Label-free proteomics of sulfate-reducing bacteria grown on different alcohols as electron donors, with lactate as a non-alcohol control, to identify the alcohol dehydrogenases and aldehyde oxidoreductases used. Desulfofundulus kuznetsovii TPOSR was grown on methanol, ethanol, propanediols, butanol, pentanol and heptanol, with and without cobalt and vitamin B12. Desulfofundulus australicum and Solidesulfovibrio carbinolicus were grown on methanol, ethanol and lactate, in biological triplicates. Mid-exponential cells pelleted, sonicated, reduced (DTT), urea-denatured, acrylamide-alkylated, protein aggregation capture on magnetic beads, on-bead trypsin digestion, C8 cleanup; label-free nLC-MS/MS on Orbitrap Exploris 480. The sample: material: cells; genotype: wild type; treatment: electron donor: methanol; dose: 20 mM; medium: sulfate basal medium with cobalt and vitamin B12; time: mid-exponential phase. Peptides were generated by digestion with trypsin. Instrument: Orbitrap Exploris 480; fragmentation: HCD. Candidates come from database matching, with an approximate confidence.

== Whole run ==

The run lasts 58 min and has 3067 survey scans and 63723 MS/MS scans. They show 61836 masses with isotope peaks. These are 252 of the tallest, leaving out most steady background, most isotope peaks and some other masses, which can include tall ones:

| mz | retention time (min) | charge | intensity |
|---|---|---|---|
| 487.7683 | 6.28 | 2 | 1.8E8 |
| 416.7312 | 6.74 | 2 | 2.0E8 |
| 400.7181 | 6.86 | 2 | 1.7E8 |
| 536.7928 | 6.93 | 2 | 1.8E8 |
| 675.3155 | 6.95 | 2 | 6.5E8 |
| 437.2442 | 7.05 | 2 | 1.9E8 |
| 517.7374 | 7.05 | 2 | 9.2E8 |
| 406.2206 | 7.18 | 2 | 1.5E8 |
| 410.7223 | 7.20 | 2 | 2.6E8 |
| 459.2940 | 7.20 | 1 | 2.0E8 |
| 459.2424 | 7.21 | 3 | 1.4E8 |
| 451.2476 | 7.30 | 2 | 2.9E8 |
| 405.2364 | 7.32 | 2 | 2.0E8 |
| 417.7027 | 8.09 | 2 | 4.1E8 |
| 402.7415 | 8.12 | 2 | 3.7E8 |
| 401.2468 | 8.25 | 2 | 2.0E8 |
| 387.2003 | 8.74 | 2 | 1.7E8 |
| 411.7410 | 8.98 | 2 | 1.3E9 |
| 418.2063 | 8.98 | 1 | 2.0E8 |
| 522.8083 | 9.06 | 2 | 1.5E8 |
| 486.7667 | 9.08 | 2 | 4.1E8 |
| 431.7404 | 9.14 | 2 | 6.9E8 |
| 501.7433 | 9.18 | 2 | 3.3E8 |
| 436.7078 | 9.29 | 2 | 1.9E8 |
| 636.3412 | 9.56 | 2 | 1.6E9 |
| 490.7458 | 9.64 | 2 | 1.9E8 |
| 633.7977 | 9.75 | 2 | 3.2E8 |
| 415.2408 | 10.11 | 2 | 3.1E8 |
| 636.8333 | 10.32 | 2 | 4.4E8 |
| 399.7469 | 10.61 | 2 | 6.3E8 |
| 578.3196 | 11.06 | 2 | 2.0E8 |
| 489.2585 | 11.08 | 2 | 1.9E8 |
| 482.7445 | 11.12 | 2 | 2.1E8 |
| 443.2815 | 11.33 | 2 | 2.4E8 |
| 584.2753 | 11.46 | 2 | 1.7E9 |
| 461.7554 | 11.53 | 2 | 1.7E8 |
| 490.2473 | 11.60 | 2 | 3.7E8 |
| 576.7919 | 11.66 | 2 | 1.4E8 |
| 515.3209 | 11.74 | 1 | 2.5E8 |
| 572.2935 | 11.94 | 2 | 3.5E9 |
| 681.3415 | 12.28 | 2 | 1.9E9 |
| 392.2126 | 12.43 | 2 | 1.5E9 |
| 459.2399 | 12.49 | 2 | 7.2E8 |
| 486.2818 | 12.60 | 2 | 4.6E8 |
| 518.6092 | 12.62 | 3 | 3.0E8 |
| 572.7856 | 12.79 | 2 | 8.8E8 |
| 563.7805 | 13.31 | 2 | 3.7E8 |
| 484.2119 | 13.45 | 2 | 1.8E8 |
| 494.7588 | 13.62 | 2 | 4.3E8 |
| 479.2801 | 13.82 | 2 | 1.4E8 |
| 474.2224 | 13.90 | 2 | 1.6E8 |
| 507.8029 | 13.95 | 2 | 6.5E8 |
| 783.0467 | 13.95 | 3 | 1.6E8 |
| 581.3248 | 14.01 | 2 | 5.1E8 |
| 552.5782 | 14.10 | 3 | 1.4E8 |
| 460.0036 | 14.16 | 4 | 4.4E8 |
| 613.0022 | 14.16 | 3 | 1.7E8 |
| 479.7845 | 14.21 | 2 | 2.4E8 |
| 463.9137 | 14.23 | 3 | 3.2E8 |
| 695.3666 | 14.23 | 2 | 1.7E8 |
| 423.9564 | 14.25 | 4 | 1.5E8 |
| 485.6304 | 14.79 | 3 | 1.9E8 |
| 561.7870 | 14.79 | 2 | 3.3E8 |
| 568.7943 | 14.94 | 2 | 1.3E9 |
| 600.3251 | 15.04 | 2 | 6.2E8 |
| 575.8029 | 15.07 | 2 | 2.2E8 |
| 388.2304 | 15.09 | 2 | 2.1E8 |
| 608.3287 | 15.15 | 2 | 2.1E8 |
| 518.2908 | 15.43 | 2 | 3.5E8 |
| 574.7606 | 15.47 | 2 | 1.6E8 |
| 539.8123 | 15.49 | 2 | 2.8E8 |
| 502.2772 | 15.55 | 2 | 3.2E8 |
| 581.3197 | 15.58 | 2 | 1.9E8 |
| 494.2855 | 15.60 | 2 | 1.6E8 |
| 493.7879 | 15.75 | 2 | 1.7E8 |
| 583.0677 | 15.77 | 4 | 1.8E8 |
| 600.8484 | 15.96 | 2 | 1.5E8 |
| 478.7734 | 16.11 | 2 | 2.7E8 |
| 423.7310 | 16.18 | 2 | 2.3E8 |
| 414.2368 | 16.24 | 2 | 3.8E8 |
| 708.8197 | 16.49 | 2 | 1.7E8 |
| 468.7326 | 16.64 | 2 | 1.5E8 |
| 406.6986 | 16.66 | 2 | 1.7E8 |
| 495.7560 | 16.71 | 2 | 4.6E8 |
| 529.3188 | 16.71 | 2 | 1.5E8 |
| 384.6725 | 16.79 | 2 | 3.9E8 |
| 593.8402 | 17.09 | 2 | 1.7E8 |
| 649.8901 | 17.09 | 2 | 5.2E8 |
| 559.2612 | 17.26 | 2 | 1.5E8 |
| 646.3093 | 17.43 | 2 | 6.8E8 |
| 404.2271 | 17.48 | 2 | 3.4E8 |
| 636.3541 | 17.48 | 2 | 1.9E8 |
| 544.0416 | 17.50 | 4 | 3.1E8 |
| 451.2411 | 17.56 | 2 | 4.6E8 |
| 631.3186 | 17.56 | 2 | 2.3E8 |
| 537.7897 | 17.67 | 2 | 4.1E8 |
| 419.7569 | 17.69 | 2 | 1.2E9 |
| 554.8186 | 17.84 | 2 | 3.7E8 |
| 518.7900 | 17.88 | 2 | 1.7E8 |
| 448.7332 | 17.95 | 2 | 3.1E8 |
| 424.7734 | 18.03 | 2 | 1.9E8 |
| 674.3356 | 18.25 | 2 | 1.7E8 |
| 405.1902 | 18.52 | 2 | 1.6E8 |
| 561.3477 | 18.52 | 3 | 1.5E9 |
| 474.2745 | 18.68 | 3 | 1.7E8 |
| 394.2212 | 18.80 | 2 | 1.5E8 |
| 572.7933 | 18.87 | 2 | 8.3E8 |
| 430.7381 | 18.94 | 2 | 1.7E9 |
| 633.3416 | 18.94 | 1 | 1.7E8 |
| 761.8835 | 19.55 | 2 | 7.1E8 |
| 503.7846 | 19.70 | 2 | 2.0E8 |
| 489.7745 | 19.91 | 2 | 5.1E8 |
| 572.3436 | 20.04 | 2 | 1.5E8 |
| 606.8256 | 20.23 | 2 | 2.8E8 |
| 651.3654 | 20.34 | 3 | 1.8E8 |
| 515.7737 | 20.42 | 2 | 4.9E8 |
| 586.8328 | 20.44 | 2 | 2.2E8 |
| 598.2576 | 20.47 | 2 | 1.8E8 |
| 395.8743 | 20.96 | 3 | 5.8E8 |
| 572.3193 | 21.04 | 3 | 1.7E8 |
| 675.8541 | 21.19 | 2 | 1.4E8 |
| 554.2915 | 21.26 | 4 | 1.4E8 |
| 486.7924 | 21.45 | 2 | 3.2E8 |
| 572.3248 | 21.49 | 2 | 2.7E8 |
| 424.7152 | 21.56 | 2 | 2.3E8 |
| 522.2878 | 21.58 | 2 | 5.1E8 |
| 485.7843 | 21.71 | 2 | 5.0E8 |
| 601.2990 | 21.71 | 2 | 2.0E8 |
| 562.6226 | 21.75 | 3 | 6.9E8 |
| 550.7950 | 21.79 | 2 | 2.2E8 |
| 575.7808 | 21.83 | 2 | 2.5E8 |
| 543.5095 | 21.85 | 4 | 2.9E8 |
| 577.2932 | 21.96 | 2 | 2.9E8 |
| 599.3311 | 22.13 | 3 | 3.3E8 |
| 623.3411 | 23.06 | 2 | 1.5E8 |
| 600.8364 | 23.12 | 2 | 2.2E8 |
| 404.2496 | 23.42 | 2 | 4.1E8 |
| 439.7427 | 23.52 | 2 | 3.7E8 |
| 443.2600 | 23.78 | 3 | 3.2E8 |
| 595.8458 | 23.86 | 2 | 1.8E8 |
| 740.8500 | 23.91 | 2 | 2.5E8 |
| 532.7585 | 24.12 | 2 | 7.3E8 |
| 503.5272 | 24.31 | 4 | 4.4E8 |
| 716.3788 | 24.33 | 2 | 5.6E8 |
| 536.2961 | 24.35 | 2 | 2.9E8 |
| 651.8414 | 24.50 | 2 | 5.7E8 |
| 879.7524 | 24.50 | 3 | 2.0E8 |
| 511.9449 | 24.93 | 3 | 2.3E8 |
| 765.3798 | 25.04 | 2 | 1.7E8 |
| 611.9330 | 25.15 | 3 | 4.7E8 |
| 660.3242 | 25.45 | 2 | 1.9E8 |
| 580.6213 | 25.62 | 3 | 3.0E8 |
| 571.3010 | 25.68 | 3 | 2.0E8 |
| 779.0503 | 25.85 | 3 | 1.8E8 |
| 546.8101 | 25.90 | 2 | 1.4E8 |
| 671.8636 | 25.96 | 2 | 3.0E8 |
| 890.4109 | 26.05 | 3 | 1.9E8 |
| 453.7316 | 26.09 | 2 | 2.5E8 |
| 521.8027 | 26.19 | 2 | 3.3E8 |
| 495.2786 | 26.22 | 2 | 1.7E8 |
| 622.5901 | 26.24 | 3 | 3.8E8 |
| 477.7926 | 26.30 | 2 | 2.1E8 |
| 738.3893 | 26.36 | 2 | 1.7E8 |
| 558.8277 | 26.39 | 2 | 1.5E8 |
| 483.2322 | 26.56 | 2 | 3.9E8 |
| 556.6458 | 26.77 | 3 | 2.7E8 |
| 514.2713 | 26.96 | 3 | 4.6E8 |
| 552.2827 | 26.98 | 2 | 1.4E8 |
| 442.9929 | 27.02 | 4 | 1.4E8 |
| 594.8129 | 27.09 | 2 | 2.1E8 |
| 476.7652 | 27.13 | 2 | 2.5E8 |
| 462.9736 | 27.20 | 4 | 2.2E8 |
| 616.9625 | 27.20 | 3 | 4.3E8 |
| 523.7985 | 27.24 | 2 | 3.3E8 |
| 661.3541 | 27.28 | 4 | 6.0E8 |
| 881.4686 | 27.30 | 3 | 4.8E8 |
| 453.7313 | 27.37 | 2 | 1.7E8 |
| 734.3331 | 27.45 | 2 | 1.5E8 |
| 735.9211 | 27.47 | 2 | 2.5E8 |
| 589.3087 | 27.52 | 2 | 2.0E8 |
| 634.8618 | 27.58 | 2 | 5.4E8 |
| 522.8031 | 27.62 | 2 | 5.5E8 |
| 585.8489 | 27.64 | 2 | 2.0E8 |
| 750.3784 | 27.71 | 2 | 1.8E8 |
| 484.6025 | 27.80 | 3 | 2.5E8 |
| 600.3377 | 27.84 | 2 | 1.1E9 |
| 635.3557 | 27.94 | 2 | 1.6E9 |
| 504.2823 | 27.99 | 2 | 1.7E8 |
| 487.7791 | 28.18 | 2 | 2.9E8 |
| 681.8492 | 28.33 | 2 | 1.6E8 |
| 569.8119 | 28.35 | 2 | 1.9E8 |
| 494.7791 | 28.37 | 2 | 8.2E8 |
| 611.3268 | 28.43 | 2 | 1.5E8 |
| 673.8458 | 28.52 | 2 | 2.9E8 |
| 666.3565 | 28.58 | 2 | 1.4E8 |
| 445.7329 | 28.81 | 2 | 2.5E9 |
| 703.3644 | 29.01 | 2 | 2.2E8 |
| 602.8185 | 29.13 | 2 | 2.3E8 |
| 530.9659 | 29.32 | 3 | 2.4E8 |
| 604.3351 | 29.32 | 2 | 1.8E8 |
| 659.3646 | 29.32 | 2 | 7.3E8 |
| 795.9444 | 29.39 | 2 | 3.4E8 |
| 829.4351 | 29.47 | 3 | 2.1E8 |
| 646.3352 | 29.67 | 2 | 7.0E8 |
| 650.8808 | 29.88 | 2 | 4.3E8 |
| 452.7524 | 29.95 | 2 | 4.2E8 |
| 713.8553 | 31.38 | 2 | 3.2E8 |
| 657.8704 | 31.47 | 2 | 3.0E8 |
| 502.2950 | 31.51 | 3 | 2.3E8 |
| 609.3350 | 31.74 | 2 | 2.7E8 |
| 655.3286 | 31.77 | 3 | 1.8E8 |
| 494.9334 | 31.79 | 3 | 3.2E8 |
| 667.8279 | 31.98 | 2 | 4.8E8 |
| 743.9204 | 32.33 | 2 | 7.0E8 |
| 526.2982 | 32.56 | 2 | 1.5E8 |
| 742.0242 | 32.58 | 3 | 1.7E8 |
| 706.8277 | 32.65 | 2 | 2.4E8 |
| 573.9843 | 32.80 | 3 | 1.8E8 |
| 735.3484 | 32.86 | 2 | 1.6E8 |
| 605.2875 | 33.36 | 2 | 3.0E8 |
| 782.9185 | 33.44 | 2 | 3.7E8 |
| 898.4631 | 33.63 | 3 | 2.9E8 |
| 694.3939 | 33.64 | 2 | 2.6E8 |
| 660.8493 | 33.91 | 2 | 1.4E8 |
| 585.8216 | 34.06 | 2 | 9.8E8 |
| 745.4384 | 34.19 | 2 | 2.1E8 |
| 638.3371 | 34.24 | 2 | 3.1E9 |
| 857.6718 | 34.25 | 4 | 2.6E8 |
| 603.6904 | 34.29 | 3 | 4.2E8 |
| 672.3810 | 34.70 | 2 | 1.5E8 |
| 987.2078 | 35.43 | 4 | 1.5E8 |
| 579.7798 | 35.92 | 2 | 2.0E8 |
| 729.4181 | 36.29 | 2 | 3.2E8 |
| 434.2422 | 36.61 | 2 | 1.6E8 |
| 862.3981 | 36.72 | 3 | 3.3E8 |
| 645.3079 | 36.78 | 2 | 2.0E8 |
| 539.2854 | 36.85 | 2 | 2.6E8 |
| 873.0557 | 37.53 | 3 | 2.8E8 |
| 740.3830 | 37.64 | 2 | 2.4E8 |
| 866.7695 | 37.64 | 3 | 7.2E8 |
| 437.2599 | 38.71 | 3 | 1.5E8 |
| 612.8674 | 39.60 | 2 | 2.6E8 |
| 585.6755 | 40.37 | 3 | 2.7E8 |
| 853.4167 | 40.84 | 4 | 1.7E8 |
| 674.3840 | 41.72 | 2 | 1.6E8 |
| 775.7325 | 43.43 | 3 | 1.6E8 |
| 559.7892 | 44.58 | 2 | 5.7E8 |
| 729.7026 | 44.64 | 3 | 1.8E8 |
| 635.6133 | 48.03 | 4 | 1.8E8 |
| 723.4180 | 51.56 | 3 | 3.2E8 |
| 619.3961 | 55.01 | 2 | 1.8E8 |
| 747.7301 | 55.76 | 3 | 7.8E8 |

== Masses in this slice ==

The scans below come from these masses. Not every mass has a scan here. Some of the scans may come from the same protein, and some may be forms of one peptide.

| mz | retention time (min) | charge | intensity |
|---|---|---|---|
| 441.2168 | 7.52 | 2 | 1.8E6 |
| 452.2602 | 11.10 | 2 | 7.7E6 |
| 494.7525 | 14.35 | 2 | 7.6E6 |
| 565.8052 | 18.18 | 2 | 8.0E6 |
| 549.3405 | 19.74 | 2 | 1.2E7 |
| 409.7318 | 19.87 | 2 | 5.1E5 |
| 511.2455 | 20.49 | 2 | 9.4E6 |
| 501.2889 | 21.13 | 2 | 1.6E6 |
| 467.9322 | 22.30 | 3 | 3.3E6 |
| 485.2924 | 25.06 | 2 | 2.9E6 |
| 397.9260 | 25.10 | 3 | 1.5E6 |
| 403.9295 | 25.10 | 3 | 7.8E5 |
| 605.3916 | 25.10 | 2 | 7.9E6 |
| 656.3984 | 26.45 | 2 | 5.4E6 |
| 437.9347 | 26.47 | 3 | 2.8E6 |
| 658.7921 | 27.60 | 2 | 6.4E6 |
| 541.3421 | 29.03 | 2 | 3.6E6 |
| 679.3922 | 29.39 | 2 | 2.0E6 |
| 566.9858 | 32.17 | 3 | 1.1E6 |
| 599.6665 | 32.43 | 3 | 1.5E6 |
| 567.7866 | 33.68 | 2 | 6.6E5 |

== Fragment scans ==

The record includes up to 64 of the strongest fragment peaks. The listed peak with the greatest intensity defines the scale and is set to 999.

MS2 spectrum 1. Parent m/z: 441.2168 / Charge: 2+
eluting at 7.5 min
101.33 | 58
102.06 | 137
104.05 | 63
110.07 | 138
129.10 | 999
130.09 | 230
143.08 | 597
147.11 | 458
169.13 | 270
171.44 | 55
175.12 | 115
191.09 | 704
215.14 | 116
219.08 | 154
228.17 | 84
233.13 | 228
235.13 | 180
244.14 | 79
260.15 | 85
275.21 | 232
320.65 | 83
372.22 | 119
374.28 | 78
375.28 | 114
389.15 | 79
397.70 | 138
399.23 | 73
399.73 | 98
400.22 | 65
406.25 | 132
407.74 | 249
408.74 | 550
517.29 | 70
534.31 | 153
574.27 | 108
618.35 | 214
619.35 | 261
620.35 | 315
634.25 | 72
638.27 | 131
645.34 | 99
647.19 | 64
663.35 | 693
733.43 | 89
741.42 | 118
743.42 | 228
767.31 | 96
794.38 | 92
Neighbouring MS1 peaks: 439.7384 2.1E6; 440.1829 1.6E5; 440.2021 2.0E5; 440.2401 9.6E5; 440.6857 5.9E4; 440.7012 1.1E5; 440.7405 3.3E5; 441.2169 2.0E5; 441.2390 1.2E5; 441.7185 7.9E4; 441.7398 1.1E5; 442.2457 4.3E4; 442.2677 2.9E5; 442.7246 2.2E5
Assignment: SMEQMKK
Probability: 0.99
Close rivals: n/a
Interpreted peaks:
147.11	y1
275.21	y2
406.25	y3
534.31	y4
663.35	y5
397.70	y6^2
219.08	b2
129.10	y1-H2O
130.09	y1-NH3
517.29	y4-NH3
645.34	y5-H2O
191.09	a2
389.15	int. MEQ
102.06	immonium E
104.05	immonium M

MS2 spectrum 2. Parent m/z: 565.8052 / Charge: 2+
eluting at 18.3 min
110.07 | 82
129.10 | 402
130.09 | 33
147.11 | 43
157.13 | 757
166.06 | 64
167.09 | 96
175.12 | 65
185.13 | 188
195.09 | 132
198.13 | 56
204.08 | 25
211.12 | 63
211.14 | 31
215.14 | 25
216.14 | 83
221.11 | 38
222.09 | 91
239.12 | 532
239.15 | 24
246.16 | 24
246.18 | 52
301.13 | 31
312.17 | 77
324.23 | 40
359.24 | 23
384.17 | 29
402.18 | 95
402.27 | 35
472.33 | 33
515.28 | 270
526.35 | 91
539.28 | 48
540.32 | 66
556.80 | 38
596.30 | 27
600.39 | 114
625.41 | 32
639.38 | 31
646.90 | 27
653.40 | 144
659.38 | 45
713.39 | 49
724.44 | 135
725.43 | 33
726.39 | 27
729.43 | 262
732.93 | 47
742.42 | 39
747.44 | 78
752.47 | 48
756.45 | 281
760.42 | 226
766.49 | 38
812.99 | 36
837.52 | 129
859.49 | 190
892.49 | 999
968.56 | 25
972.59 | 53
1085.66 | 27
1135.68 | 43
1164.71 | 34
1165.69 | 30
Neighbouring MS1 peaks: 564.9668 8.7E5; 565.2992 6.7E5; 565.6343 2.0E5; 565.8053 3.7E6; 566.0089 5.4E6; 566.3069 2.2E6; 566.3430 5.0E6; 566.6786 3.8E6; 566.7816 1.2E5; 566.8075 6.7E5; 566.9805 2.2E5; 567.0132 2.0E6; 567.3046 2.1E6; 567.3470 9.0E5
Assignment: THYEQLLAR
Probability: 0.99
Close rivals: n/a
Interpreted peaks:
175.12	y1
246.16	y2
359.24	y3
472.33	y4
600.39	y5
729.43	y6
892.49	y7
515.28	y8^2
239.12	b2
402.18	b3
221.11	b2-H2O
384.17	b3-H2O
211.12	a2
556.80	p-H2O^2
110.07	immonium H

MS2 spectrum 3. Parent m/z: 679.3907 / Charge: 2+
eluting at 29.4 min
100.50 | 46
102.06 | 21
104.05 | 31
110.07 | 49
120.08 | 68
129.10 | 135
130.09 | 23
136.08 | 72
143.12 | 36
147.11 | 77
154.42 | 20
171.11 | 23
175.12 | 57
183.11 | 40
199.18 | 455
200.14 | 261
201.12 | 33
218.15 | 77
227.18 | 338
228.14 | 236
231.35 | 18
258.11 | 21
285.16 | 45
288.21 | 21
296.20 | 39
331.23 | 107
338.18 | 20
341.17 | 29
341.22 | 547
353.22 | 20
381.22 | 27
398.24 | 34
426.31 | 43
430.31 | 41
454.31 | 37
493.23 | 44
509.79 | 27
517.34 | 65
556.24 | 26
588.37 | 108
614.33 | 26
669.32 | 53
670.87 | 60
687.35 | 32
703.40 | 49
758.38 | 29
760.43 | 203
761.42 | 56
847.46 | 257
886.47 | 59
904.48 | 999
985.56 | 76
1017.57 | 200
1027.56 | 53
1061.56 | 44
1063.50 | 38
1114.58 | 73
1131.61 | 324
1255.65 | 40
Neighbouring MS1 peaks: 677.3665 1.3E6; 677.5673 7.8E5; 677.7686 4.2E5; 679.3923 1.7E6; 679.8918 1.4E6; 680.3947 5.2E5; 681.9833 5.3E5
Assignment: LLNLGSGDASVLAK
Probability: 0.99
Close rivals: n/a
Interpreted peaks:
147.11	y1
218.15	y2
331.23	y3
430.31	y4
517.34	y5
588.37	y6
703.40	y7
760.43	y8
847.46	y9
904.48	y10
1017.57	y11
1131.61	y12
227.18	b2
341.22	b3
454.31	b4
1027.56	b11
129.10	y1-H2O
130.09	y1-NH3
200.14	y2-H2O
201.12	y2-NH3
886.47	y10-H2O
1114.58	y12-NH3
614.33	y13-NH3^2
199.18	a2
426.31	a4
143.12	int. LG-CO
171.11	int. LG
228.14	int. LN
285.16	int. NLG
398.24	int. LNLG

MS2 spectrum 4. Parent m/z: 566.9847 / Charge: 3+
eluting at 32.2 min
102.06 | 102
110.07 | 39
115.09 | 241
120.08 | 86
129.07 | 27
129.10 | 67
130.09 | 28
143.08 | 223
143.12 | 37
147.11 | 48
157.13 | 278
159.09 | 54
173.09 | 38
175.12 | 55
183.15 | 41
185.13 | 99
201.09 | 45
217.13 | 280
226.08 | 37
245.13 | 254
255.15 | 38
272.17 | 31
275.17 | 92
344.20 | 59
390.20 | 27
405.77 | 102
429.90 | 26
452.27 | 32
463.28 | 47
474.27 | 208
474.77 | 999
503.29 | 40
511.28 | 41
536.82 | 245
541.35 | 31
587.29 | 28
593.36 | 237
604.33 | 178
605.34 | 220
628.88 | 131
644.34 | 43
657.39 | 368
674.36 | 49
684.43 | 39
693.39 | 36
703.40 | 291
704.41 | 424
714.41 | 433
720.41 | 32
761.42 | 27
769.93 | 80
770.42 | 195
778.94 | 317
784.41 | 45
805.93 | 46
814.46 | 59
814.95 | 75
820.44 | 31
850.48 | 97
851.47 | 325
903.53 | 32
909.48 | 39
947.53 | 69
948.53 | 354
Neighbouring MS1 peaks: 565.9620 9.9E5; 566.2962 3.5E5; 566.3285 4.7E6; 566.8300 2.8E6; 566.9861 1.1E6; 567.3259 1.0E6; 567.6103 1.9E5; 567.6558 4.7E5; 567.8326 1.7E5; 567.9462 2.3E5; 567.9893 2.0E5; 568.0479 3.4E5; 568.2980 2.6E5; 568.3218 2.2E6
Assignment: AAENGALFDRLGIVPR
Probability: 0.99
Close rivals: n/a
Interpreted peaks:
175.12	y1
272.17	y2
541.35	y5
405.77	y7^2
463.28	y8^2
536.82	y9^2
593.36	y10^2
628.88	y11^2
657.39	y12^2
714.41	y13^2
778.94	y14^2
814.46	y15^2
143.08	b2
255.15	y2-NH3
769.93	y14-H2O^2
770.42	y14-NH3^2
115.09	a2
102.06	immonium E
120.08	immonium F
814.95	y15^2+i
Another precursor seems to contribute: ALPFVTIDGAK (2+, m/z 566.33): y1 147.11, b2 185.13, y3 275.17, y4 390.20, y5 503.29, y6 604.33, y7 703.40, y8 850.48, y9 947.53

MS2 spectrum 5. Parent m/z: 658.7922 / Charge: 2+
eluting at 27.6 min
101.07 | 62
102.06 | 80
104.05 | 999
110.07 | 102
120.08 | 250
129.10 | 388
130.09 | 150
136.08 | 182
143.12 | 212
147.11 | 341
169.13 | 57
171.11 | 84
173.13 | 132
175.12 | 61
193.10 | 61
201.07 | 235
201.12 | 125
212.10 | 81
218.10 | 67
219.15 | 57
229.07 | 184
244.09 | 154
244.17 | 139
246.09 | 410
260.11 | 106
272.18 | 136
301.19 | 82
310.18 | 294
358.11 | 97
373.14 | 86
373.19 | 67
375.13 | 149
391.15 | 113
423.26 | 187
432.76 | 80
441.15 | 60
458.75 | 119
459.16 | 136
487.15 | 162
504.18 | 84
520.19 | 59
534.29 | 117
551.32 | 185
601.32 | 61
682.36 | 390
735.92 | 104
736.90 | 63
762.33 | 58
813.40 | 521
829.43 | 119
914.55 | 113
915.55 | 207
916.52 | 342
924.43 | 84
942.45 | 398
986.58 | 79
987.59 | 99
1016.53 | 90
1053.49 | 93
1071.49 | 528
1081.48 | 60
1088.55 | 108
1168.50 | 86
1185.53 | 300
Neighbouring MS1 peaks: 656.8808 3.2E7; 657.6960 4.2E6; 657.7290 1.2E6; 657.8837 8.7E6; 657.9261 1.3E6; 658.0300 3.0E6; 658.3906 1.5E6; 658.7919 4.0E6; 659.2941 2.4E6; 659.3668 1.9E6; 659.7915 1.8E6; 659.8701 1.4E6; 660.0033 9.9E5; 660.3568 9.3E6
Assignment: MNEEMMQLYK
Probability: 0.99
Close rivals: n/a
Interpreted peaks:
147.11	y1
310.18	y2
423.26	y3
551.32	y4
682.36	y5
813.40	y6
942.45	y7
1071.49	y8
1185.53	y9
246.09	b2
375.13	b3
504.18	b4
129.10	y1-H2O
130.09	y1-NH3
534.29	y4-NH3
924.43	y7-H2O
1053.49	y8-H2O
1168.50	y9-NH3
229.07	b2-NH3
358.11	b3-NH3
487.15	b4-NH3
218.10	a2
244.09	int. NE
260.11	int. MQ
373.14	int. NEE
373.19	int. MQL
391.15	int. MMQ
520.19	int. EMMQ
101.07	immonium Q
102.06	immonium E
104.05	immonium M
136.08	immonium Y

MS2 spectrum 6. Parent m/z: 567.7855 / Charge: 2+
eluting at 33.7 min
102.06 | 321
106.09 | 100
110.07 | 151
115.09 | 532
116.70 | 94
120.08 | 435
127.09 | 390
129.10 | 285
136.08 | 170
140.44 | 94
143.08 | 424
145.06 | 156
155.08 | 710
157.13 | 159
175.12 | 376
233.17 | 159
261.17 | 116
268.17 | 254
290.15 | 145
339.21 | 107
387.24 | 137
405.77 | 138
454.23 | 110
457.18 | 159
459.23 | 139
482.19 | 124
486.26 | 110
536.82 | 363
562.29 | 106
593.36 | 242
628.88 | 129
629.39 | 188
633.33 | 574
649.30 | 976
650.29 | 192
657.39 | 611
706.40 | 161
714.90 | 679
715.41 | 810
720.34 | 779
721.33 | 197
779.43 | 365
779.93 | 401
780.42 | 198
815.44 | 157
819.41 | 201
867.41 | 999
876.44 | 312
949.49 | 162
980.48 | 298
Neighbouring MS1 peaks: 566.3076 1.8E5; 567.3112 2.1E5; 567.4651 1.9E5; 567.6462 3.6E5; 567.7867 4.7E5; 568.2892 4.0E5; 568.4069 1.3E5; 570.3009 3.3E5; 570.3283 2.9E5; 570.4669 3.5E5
Assignment: GPLFAPFDDR
Probability: 0.99
Close rivals: n/a
Interpreted peaks:
175.12	y1
290.15	y2
649.30	y5
720.34	y6
867.41	y7
980.48	y8
155.08	b2
268.17	b3
127.09	a2
120.08	immonium F

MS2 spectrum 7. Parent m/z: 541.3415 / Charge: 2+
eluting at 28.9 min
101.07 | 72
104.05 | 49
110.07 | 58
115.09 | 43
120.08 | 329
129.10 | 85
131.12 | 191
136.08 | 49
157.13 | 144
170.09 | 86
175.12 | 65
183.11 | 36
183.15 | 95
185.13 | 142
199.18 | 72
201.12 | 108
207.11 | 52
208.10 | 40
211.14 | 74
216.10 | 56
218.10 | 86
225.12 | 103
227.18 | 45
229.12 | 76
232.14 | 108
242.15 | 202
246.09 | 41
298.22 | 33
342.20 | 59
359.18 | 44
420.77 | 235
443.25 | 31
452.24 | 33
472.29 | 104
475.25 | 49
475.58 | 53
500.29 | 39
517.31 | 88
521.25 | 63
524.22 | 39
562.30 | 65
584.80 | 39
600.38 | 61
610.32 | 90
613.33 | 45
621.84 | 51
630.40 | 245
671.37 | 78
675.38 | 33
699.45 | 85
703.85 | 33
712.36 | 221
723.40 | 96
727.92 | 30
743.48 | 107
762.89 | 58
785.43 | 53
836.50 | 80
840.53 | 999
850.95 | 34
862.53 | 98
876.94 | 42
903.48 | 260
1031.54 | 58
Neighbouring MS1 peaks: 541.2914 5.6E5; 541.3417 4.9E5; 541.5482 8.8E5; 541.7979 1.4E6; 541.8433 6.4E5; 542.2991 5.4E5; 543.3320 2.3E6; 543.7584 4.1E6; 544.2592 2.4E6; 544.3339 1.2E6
Assignment: LQPLLTQLR
Probability: 0.98
Close rivals: n/a
Interpreted peaks:
175.12	y1
517.31	y4
630.40	y5
743.48	y6
840.53	y7
420.77	y7^2
242.15	b2
500.29	y4-NH3
225.12	b2-NH3
101.07	immonium Q
Another precursor seems to contribute: LAILDLTPTGHQPMISKDGR (4+, m/z 541.55): b2 185.13, y2 232.14, b3 298.22, y5 562.30, y6 675.38, y8 903.48, y9 1031.54

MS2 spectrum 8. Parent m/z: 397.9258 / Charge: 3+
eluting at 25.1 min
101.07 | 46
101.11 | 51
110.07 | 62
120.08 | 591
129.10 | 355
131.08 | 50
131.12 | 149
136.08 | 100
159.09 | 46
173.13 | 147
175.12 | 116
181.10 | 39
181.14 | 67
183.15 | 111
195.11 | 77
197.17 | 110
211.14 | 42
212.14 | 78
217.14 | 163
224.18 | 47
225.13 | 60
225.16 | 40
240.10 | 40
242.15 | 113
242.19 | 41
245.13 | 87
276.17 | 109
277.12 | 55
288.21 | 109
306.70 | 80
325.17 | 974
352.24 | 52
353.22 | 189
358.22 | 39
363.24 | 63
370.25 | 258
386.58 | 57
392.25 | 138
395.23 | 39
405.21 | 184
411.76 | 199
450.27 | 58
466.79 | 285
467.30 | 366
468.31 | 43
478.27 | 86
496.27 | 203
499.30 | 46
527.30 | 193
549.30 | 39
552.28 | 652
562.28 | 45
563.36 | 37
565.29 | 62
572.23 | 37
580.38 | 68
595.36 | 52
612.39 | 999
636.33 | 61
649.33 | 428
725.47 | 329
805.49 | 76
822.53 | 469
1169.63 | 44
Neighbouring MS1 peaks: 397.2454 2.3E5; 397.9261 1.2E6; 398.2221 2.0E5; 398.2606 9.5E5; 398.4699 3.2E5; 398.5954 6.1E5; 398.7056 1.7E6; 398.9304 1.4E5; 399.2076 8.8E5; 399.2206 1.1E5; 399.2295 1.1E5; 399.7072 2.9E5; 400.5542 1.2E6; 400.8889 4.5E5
Assignment: KLQPLLT[-18.0106]QLR
Probability: 0.85
Close rivals: n/a
Interpreted peaks:
175.12	y1
288.21	y2
499.30	y4
612.39	y5
306.70	y5^2
725.47	y6
363.24	y6^2
822.53	y7
411.76	y7^2
242.19	b2
370.25	b3
467.30	b4
580.38	b5
595.36	y5-NH3
805.49	y7-NH3
466.79	y8-H2O^2
224.18	b2-H2O
225.16	b2-NH3
352.24	b3-H2O
353.22	b3-NH3
450.27	b4-NH3
563.36	b5-NH3
101.11	a1
392.25	p-NH3^3
183.15	int. PL-CO
211.14	int. PL
242.15	int. LQ
101.07	immonium Q

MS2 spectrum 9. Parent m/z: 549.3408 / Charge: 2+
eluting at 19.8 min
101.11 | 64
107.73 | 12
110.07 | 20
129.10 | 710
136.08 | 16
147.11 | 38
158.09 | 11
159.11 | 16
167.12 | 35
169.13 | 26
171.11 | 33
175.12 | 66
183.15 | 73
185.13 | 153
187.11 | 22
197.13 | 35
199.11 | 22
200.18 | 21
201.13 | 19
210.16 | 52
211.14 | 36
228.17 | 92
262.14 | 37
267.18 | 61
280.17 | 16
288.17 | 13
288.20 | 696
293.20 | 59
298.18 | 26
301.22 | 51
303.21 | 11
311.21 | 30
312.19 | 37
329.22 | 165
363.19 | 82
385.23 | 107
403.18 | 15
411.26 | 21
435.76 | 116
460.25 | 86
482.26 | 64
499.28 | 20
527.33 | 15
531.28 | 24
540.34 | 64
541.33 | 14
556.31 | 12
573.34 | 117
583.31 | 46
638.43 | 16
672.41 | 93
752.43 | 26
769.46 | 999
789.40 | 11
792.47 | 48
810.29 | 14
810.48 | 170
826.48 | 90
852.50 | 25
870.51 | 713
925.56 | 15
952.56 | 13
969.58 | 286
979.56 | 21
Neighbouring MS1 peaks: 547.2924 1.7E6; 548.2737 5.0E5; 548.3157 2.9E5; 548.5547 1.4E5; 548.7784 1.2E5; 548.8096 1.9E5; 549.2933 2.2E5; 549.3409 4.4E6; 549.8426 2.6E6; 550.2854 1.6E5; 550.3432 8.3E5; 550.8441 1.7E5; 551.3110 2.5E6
Assignment: KVTPVLGDIR
Probability: 0.99
Close rivals: n/a
Interpreted peaks:
175.12	y1
288.20	y2
460.25	y4
573.34	y5
672.41	y6
769.46	y7
385.23	y7^2
870.51	y8
435.76	y8^2
969.58	y9
228.17	b2
329.22	b3
638.43	b6
810.48	b8
158.09	y1-NH3
556.31	y5-NH3
752.43	y7-NH3
852.50	y8-H2O
210.16	b2-H2O
211.14	b2-NH3
311.21	b3-H2O
312.19	b3-NH3
792.47	b8-H2O
101.11	a1
200.18	a2
301.22	a3
540.34	p-H2O^2
169.13	int. PV-CO
171.11	int. LG
197.13	int. PV
199.11	int. TP
201.13	int. VT
280.17	int. VTP-H2O
298.18	int. VTP
411.26	int. TPVL
482.26	int. PVLGD

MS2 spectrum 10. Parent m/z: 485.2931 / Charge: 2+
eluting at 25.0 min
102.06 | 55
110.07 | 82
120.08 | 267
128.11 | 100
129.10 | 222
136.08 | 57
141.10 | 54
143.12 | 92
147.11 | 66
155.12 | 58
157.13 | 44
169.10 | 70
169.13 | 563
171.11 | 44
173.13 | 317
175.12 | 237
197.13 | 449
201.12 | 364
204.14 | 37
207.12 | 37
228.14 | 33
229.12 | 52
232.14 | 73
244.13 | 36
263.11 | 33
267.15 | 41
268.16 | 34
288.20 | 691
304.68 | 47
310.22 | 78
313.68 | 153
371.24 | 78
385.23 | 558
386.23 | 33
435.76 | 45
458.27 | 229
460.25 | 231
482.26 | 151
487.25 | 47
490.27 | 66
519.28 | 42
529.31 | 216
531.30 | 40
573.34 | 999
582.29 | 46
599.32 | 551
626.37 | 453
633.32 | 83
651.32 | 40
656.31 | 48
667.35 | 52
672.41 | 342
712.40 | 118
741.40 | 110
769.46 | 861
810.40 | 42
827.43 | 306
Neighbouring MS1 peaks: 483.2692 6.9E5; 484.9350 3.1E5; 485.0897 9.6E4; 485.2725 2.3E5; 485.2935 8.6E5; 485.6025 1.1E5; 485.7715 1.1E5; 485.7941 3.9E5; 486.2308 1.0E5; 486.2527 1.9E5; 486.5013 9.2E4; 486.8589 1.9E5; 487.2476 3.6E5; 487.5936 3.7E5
Against scan 9, the neutral mass is about 128.10 Da lighter. Recurring here: scan 9's y1, y2, y4, y5, y6, y7, y7^2 and y8^2. Shifted by that mass: scan 9's b3 to 201.12 (b2 here).
Assignment: VTPVLGDIR
Probability: 0.99
Close rivals: n/a
Interpreted peaks:
175.12	y1
288.20	y2
460.25	y4
573.34	y5
672.41	y6
769.46	y7
385.23	y7^2
435.76	y8^2
201.12	b2
173.13	a2
143.12	int. LG-CO
169.13	int. PV-CO
171.11	int. LG
197.13	int. PV
229.12	int. DI
310.22	int. PVL
482.26	int. PVLGD

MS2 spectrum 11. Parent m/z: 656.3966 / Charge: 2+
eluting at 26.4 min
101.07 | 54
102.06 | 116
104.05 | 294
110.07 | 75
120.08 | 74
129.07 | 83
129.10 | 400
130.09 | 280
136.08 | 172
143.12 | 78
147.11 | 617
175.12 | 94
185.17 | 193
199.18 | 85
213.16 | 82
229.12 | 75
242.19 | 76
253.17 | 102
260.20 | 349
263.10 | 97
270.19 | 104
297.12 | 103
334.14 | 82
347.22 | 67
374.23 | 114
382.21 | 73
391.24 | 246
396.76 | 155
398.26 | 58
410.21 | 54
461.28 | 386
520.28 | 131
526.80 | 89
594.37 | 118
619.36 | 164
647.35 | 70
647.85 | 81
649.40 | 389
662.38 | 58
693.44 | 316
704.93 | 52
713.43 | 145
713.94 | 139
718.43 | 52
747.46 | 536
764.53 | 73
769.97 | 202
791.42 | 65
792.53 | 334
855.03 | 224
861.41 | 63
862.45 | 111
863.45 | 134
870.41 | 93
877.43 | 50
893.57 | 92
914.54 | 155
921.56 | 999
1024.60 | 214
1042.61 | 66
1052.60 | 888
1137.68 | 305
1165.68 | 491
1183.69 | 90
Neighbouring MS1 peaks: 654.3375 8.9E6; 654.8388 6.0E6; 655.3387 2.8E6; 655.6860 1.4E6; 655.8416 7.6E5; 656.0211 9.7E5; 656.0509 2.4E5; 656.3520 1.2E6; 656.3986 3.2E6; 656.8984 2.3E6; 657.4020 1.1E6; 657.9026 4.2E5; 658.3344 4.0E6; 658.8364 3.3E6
Assignment: LRQPVVVEMLK
Probability: 0.99
Close rivals: n/a
Interpreted peaks:
147.11	y1
260.20	y2
391.24	y3
520.28	y4
619.36	y5
718.43	y6
914.54	y8
1042.61	y9
270.19	b2
398.26	b3
594.37	b5
693.44	b6
347.22	b6^2
396.76	b7^2
921.56	b8
461.28	b8^2
1052.60	b9
526.80	b9^2
1165.68	b10
129.10	y1-H2O
130.09	y1-NH3
242.19	y2-H2O
1024.60	y9-H2O
253.17	b2-NH3
893.57	a8
1137.68	a10
229.12	int. VE
101.07	immonium Q
102.06	immonium E
104.05	immonium M

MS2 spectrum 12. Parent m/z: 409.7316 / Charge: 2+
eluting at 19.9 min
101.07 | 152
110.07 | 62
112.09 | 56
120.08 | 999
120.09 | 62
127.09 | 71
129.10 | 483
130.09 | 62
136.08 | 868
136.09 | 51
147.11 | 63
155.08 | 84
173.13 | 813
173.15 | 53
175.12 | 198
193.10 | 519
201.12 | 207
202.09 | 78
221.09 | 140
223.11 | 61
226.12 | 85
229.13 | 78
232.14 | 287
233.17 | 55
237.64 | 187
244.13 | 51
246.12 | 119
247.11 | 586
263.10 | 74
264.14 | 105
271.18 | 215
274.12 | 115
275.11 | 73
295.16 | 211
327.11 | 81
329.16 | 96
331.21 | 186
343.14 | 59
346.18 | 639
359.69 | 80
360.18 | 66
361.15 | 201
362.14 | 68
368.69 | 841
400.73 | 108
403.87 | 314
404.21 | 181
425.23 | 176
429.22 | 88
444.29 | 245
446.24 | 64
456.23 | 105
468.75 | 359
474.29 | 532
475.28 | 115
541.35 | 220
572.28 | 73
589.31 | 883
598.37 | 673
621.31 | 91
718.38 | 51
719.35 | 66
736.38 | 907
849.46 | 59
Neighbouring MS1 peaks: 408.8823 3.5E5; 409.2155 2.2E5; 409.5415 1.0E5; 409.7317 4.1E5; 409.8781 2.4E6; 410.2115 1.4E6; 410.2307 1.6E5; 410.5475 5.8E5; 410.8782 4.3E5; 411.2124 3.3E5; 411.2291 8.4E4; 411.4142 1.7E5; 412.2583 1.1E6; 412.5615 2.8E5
Assignment: GYGPLVGR
Probability: 0.99
Close rivals: n/a
Interpreted peaks:
175.12	y1
232.14	y2
331.21	y3
444.29	y4
541.35	y5
271.18	y5^2
598.37	y6
221.09	b2
193.10	a2
400.73	p-H2O^2
112.09	immonium R-NH3
136.08	immonium Y
Another precursor seems to contribute: QYSIFDKNGR (3+, m/z 409.88): y3 346.18, y5 589.31, y6 736.38, y7 849.46

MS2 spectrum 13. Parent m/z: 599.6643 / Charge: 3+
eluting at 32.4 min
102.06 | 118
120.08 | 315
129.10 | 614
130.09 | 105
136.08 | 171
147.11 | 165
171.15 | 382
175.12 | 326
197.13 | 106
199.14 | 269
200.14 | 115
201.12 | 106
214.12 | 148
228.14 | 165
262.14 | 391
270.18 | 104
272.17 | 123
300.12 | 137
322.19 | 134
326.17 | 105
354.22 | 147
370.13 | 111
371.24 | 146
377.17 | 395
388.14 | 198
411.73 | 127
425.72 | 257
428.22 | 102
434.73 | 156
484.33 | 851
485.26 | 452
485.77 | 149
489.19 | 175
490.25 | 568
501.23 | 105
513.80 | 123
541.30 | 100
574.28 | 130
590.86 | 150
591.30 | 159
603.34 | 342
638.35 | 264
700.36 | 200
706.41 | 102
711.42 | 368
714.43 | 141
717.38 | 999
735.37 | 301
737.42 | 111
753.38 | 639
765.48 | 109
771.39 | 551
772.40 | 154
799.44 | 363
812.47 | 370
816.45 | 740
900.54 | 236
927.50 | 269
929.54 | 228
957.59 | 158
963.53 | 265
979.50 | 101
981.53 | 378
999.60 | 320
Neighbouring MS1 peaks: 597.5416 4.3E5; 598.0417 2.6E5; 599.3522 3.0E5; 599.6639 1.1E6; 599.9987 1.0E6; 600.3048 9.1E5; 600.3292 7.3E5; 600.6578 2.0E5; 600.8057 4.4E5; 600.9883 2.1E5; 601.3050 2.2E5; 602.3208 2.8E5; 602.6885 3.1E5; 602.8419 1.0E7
Assignment: ETIKPDSPLVNLIDDK
Probability: 0.99
Close rivals: n/a
Interpreted peaks:
147.11	y1
262.14	y2
377.17	y3
490.25	y4
603.34	y5
717.38	y6
816.45	y7
929.54	y8
513.80	y9^2
771.39	b7
434.73	b8^2
981.53	b9
129.10	y1-H2O
130.09	y1-NH3
700.36	y6-NH3
326.17	b3-H2O
753.38	b7-H2O
425.72	b8-H2O^2
963.53	b9-H2O
102.06	a1
200.14	int. NL-CO
214.12	int. VN
228.14	int. NL
300.12	int. PDS
428.22	int. KPDS

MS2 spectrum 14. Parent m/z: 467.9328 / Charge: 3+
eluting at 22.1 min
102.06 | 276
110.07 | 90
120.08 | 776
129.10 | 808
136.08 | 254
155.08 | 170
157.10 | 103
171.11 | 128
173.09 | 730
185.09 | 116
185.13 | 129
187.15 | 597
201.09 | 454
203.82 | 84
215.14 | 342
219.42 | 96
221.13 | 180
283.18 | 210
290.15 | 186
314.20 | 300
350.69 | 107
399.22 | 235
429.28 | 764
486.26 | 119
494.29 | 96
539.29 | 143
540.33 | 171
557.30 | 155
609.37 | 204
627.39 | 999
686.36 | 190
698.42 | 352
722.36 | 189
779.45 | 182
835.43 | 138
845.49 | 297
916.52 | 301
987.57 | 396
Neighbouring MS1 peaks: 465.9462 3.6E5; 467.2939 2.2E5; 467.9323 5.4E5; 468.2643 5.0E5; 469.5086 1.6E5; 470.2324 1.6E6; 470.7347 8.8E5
Assignment: AETLAAFAPTPGKK
Probability: 0.99
Close rivals: n/a
Interpreted peaks:
429.28	y4
215.14	y4^2
627.39	y6
314.20	y6^2
698.42	y7
845.49	y8
916.52	y9
987.57	y10
494.29	y10^2
201.09	b2
486.26	b5
557.30	b6
129.10	y1-H2O
609.37	y6-H2O
539.29	b6-H2O
686.36	b7-H2O
173.09	a2
155.08	int. PG
185.13	int. LA
283.18	int. PGK
290.15	int. AAF
102.06	immonium E
120.08	immonium F

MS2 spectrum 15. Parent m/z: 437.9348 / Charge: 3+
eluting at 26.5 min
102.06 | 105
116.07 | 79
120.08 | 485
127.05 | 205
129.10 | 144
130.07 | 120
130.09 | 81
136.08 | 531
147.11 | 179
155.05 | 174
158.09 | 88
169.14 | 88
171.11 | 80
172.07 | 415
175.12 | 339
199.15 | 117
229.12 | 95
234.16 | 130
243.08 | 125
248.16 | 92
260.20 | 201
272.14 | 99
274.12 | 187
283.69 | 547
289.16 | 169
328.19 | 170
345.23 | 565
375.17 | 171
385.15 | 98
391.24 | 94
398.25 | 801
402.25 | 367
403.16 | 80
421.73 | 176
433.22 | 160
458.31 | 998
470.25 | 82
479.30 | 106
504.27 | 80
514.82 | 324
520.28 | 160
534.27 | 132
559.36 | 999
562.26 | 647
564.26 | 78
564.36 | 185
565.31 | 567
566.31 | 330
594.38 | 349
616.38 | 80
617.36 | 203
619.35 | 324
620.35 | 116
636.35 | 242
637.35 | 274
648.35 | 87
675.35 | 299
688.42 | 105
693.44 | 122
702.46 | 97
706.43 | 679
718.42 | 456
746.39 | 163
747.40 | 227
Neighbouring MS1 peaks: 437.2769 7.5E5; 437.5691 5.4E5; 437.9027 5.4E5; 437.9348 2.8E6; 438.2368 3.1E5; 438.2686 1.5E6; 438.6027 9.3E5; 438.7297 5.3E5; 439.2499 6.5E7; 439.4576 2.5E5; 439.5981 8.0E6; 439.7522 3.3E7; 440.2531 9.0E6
The same neutral mass as scan 11, at another charge and at about the same time. Shared peaks include that scan's b5, b6, y1, y2, y3, y4, y5 and y6.
Assignment: LRQPVVVEMLK
Probability: 0.99
Close rivals: n/a
Interpreted peaks:
147.11	y1
260.20	y2
391.24	y3
520.28	y4
619.35	y5
718.42	y6
398.25	b3
248.16	b4^2
594.38	b5
693.44	b6
129.10	y1-H2O
130.09	y1-NH3
102.06	immonium E
Another precursor seems to contribute: RFEELAYLNR (3+, m/z 437.57): y1 175.12, y2 289.16, y3 402.25, b3 433.22, b4 562.26, y4 565.31, y5 636.35, b5 675.35, b6 746.39

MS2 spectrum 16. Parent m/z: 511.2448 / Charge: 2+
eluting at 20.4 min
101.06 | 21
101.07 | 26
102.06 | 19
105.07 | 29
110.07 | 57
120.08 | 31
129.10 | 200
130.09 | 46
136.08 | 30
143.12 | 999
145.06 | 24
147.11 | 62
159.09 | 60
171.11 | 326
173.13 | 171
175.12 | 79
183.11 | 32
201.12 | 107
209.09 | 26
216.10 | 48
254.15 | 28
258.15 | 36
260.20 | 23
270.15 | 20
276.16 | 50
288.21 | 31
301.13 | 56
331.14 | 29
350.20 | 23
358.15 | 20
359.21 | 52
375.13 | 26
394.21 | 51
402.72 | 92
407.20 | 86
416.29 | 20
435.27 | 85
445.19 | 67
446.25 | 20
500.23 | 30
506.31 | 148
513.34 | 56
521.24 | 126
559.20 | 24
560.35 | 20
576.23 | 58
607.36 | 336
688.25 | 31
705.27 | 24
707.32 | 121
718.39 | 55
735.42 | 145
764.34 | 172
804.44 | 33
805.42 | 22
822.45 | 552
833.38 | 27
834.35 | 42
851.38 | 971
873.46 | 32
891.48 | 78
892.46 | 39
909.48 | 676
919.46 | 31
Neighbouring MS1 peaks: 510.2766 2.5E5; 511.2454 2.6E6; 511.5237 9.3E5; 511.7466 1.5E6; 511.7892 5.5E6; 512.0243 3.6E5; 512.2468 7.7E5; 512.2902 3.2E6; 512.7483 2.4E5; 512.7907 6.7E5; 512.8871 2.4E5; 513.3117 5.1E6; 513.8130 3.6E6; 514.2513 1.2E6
Assignment: AVSGWNMEK
Probability: 0.99
Close rivals: n/a
Interpreted peaks:
147.11	y1
276.16	y2
407.20	y3
521.24	y4
707.32	y5
764.34	y6
851.38	y7
171.11	b2
258.15	b3
129.10	y1-H2O
130.09	y1-NH3
834.35	y7-NH3
143.12	a2
145.06	int. SG
301.13	int. WN
331.14	int. SGW
358.15	int. GWN
375.13	int. NME
445.19	int. SGWN
102.06	immonium E
159.09	immonium W

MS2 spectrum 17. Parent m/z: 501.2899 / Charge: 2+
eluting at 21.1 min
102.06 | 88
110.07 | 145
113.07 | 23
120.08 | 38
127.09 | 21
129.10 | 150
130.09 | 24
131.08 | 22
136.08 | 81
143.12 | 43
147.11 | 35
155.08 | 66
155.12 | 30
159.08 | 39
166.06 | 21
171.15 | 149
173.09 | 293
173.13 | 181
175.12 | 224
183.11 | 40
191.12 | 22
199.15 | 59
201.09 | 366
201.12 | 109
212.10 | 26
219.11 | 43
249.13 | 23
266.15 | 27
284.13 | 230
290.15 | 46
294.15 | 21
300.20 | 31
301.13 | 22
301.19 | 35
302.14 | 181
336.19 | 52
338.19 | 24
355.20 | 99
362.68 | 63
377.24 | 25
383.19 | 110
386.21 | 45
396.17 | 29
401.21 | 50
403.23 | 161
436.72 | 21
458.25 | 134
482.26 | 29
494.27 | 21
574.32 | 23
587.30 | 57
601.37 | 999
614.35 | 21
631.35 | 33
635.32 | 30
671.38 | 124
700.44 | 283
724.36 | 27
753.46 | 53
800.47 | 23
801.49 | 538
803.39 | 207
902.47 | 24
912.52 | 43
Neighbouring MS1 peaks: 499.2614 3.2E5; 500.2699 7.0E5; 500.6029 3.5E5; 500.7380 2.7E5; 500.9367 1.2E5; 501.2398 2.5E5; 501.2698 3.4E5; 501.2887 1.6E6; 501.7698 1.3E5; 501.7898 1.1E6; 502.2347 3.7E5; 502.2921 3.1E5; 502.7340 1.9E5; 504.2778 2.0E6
Assignment: AETVVVLDR
Probability: 0.99
Close rivals: n/a
Interpreted peaks:
175.12	y1
290.15	y2
403.23	y3
601.37	y5
301.19	y5^2
700.44	y6
801.49	y7
201.09	b2
302.14	b3
401.21	b4
386.21	y3-NH3
912.52	y8-H2O
284.13	b3-H2O
383.19	b4-H2O
482.26	b5-H2O
173.09	a2
171.15	int. VV-CO
173.13	int. TV-CO
183.11	int. TV-H2O
199.15	int. VV
201.12	int. TV
300.20	int. TVV
102.06	immonium E

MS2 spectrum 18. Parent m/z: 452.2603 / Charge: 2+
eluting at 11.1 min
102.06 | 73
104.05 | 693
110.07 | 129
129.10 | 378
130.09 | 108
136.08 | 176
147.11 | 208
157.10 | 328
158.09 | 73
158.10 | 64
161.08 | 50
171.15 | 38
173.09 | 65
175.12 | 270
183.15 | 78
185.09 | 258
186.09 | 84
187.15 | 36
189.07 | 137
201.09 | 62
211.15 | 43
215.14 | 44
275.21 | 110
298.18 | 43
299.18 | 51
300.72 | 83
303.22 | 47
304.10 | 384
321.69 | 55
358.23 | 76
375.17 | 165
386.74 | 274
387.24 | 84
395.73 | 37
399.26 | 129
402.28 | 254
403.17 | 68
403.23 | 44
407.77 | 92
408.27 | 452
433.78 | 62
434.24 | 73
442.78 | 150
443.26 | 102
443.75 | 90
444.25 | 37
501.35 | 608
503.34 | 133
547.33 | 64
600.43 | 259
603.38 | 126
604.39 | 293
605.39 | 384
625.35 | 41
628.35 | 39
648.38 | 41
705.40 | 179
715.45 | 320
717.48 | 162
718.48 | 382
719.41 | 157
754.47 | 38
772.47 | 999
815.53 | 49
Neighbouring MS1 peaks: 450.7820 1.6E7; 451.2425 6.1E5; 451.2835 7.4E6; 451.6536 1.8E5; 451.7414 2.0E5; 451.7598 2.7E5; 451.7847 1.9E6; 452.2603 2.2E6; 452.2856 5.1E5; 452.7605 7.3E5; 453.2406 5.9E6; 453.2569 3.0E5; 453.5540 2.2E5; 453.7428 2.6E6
Assignment: MGDVVVKR
Probability: 0.99
Close rivals: n/a
Interpreted peaks:
175.12	y1
303.22	y2
402.28	y3
501.35	y4
600.43	y5
300.72	y5^2
715.45	y6
358.23	y6^2
772.47	y7
386.74	y7^2
189.07	b2
304.10	b3
403.17	b4
158.09	y1-NH3
754.47	y7-H2O
161.08	a2
375.17	a4
443.26	p-H2O^2
443.75	p-NH3^2
104.05	immonium M

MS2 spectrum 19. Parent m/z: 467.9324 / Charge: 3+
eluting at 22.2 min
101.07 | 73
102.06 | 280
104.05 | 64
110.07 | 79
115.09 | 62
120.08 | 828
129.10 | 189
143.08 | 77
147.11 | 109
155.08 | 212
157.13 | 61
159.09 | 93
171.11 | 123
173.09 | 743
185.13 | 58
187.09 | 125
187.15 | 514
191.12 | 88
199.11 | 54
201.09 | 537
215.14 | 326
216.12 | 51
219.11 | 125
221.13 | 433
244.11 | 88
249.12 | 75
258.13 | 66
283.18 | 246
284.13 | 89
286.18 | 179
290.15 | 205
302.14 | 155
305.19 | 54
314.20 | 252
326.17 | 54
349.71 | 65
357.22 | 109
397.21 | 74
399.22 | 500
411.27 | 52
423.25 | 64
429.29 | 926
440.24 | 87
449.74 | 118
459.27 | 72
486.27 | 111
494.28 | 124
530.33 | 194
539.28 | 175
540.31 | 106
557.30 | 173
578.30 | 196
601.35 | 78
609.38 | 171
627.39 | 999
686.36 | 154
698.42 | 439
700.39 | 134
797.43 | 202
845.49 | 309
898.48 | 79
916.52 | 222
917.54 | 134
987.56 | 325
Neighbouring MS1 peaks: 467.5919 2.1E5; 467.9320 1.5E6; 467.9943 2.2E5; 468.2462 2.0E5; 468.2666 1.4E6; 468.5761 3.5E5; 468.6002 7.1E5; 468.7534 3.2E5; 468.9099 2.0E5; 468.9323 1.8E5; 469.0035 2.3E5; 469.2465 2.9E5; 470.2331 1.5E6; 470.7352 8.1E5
The same precursor as scan 14 and at about the same time. The peaks in common include scan 14's y4^2, y6, y6^2, y7, y8, y9, y10 and y10^2.
Assignment: AETLAAFAPTPGKK
Probability: 0.99
Close rivals: n/a
Interpreted peaks:
147.11	y1
429.29	y4
215.14	y4^2
530.33	y5
627.39	y6
314.20	y6^2
698.42	y7
349.71	y7^2
845.49	y8
423.25	y8^2
916.52	y9
987.56	y10
494.28	y10^2
601.35	y12^2
201.09	b2
302.14	b3
557.30	b6
129.10	y1-H2O
411.27	y4-H2O
609.38	y6-H2O
305.19	y6-H2O^2
284.13	b3-H2O
397.21	b4-H2O
539.28	b6-H2O
686.36	b7-H2O
173.09	a2
115.09	int. AA-CO
143.08	int. AA
155.08	int. PG
157.13	int. LA-CO
171.11	int. PT-CO
185.13	int. LA
191.12	int. AF-CO
199.11	int. PT
219.11	int. AF
283.18	int. PGK
286.18	int. TLA
290.15	int. AAF
357.22	int. TLAA
102.06	immonium E
120.08	immonium F

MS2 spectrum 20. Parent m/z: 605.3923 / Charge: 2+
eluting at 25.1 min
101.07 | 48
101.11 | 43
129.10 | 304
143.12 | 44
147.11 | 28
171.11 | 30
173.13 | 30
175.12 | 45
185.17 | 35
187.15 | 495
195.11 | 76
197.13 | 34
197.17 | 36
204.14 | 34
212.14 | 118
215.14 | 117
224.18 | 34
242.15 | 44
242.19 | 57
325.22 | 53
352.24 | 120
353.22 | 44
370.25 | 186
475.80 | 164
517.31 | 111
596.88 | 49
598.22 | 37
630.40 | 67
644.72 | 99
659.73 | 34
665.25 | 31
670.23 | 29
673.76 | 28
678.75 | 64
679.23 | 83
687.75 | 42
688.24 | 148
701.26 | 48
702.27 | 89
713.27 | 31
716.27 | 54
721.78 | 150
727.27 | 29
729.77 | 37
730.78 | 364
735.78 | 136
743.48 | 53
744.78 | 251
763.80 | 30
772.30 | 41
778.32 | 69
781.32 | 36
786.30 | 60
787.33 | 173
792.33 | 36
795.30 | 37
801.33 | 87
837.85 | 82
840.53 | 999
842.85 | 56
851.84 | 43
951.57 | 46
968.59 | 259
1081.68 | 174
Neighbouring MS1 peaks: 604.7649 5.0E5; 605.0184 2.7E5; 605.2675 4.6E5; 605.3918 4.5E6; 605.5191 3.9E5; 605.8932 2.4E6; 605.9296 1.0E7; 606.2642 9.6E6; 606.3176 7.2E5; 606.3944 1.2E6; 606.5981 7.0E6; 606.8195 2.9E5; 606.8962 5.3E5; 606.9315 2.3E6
Against scan 8, this peptide measures about 18.01 Da heavier. Shared peaks include that scan's b2, b3 and y1. Shifted by that mass: that scan's y4 to 517.31, y5 to 630.40, y6 to 743.48, y7 to 840.53.
Assignment: KLQPLLTQLR
Probability: 0.99
Close rivals: n/a
Interpreted peaks:
175.12	y1
517.31	y4
630.40	y5
743.48	y6
840.53	y7
968.59	y8
1081.68	y9
242.19	b2
370.25	b3
951.57	y8-NH3
475.80	y8-H2O^2
224.18	b2-H2O
352.24	b3-H2O
353.22	b3-NH3
101.11	a1
596.88	p-NH3^2
101.07	immonium Q

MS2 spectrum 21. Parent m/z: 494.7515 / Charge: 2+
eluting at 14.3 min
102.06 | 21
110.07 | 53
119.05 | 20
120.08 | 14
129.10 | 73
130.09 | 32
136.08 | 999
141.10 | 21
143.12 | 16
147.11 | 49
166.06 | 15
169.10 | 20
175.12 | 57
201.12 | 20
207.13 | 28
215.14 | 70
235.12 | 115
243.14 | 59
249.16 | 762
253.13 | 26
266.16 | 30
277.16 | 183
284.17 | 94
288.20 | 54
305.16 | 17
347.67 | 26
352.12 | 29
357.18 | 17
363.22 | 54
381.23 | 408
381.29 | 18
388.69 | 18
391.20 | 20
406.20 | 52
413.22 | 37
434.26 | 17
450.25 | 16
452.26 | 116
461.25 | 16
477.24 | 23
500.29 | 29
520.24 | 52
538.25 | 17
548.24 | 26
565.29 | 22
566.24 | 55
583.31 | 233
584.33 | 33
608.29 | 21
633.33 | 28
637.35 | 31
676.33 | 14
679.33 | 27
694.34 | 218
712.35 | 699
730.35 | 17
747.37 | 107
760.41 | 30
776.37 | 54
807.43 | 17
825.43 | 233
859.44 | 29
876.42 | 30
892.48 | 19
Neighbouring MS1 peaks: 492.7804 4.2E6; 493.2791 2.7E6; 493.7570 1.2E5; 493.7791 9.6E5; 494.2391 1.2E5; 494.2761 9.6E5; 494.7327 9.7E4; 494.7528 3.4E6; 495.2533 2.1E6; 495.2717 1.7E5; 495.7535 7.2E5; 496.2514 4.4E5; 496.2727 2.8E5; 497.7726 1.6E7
Assignment: YLEMAPHK
Probability: 0.99
Close rivals: n/a
Interpreted peaks:
147.11	y1
284.17	y2
381.23	y3
452.26	y4
583.31	y5
712.35	y6
825.43	y7
413.22	y7^2
277.16	b2
406.20	b3
129.10	y1-H2O
130.09	y1-NH3
266.16	y2-H2O
363.22	y3-H2O
434.26	y4-H2O
694.34	y6-H2O
347.67	y6-H2O^2
807.43	y7-H2O
249.16	a2
141.10	int. AP-CO
169.10	int. AP
207.13	int. PH-CO
215.14	int. LE-CO
235.12	int. PH
243.14	int. LE
102.06	immonium E
110.07	immonium H
136.08	immonium Y

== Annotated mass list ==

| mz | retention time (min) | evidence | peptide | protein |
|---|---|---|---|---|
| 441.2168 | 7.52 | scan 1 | SMEQMKK | yidC |
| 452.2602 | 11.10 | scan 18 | MGDVVVKR | yidC |
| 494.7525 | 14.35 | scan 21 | YLEMAPHK | yidC |
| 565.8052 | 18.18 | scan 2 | THYEQLLAR | Class I SAM-dependent methyltransferase (A0A4P6HRP2) |
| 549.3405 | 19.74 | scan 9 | KVTPVLGDIR | Class I SAM-dependent methyltransferase (A0A4P6HRP2) |
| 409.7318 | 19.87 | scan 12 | GYGPLVGR | Glycosyltransferase RgtA/B/C/D-like domain-containing protein (A0A4P6HLT5) |
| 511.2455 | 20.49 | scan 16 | AVSGWNMEK | Class I SAM-dependent methyltransferase (A0A4P6HRP2) |
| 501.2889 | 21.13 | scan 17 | AETVVVLDR | S-layer homology domain-containing protein (A0A1M4S7L1) |
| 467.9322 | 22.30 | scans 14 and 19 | AETLAAFAPTPGKK | yidC |
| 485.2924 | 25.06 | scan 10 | VTPVLGDIR | Class I SAM-dependent methyltransferase (A0A4P6HRP2) |
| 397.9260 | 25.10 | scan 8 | KLQPLLT[-18.0106]QLR | yidC |
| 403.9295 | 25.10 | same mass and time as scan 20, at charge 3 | KLQPLLTQLR | yidC |
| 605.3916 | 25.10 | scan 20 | KLQPLLTQLR | yidC |
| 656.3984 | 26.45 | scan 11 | LRQPVVVEMLK | Class I SAM-dependent methyltransferase (A0A4P6HRP2) |
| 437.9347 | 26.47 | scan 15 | LRQPVVVEMLK | Class I SAM-dependent methyltransferase (A0A4P6HRP2) |
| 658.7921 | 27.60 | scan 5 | MNEEMMQLYK | yidC |
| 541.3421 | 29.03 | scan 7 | LQPLLTQLR | yidC |
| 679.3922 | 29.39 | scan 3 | LLNLGSGDASVLAK | S-layer homology domain-containing protein (A0A1M4S7L1) |
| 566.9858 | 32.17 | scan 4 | AAENGALFDRLGIVPR | Class I SAM-dependent methyltransferase (A0A4P6HRP2) |
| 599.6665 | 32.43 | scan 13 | ETIKPDSPLVNLIDDK | yidC |
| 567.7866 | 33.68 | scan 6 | GPLFAPFDDR | Glycosyltransferase RgtA/B/C/D-like domain-containing protein (A0A4P6HLT5) |

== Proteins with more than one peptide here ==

- Scans 1, 5, 7, 8, 13, 14, 18, 19, 20 and 21: 8 peptides of Membrane protein insertase YidC (yidC, A0A4V0YQM7, Solidesulfovibrio carbinolicus). These scans cover residues 55-68, 97-112, 157-164, 305-312, 368-383 and 393-402 of its 532 residues.
- Scans 2, 4, 9, 10, 11, 15 and 16: 6 peptides of Class I SAM-dependent methyltransferase (C3Y92_12390, A0A4P6HRP2, Solidesulfovibrio carbinolicus). These scans cover residues 6-14, 27-42, 89-98, 193-201 and 209-219 of its 242 residues.
- Scans 3 and 17: 2 peptides of S-layer homology domain-containing protein (SAMN02745218_00007, A0A1M4S7L1, Desulfofundulus australicus). These scans cover residues 133-146 and 187-195 of its 634 residues.
- Scans 6 and 12: 2 peptides of Glycosyltransferase RgtA/B/C/D-like domain-containing protein (C3Y92_01730, A0A4P6HLT5, Solidesulfovibrio carbinolicus). These scans cover residues 249-256 and 514-523 of its 570 residues.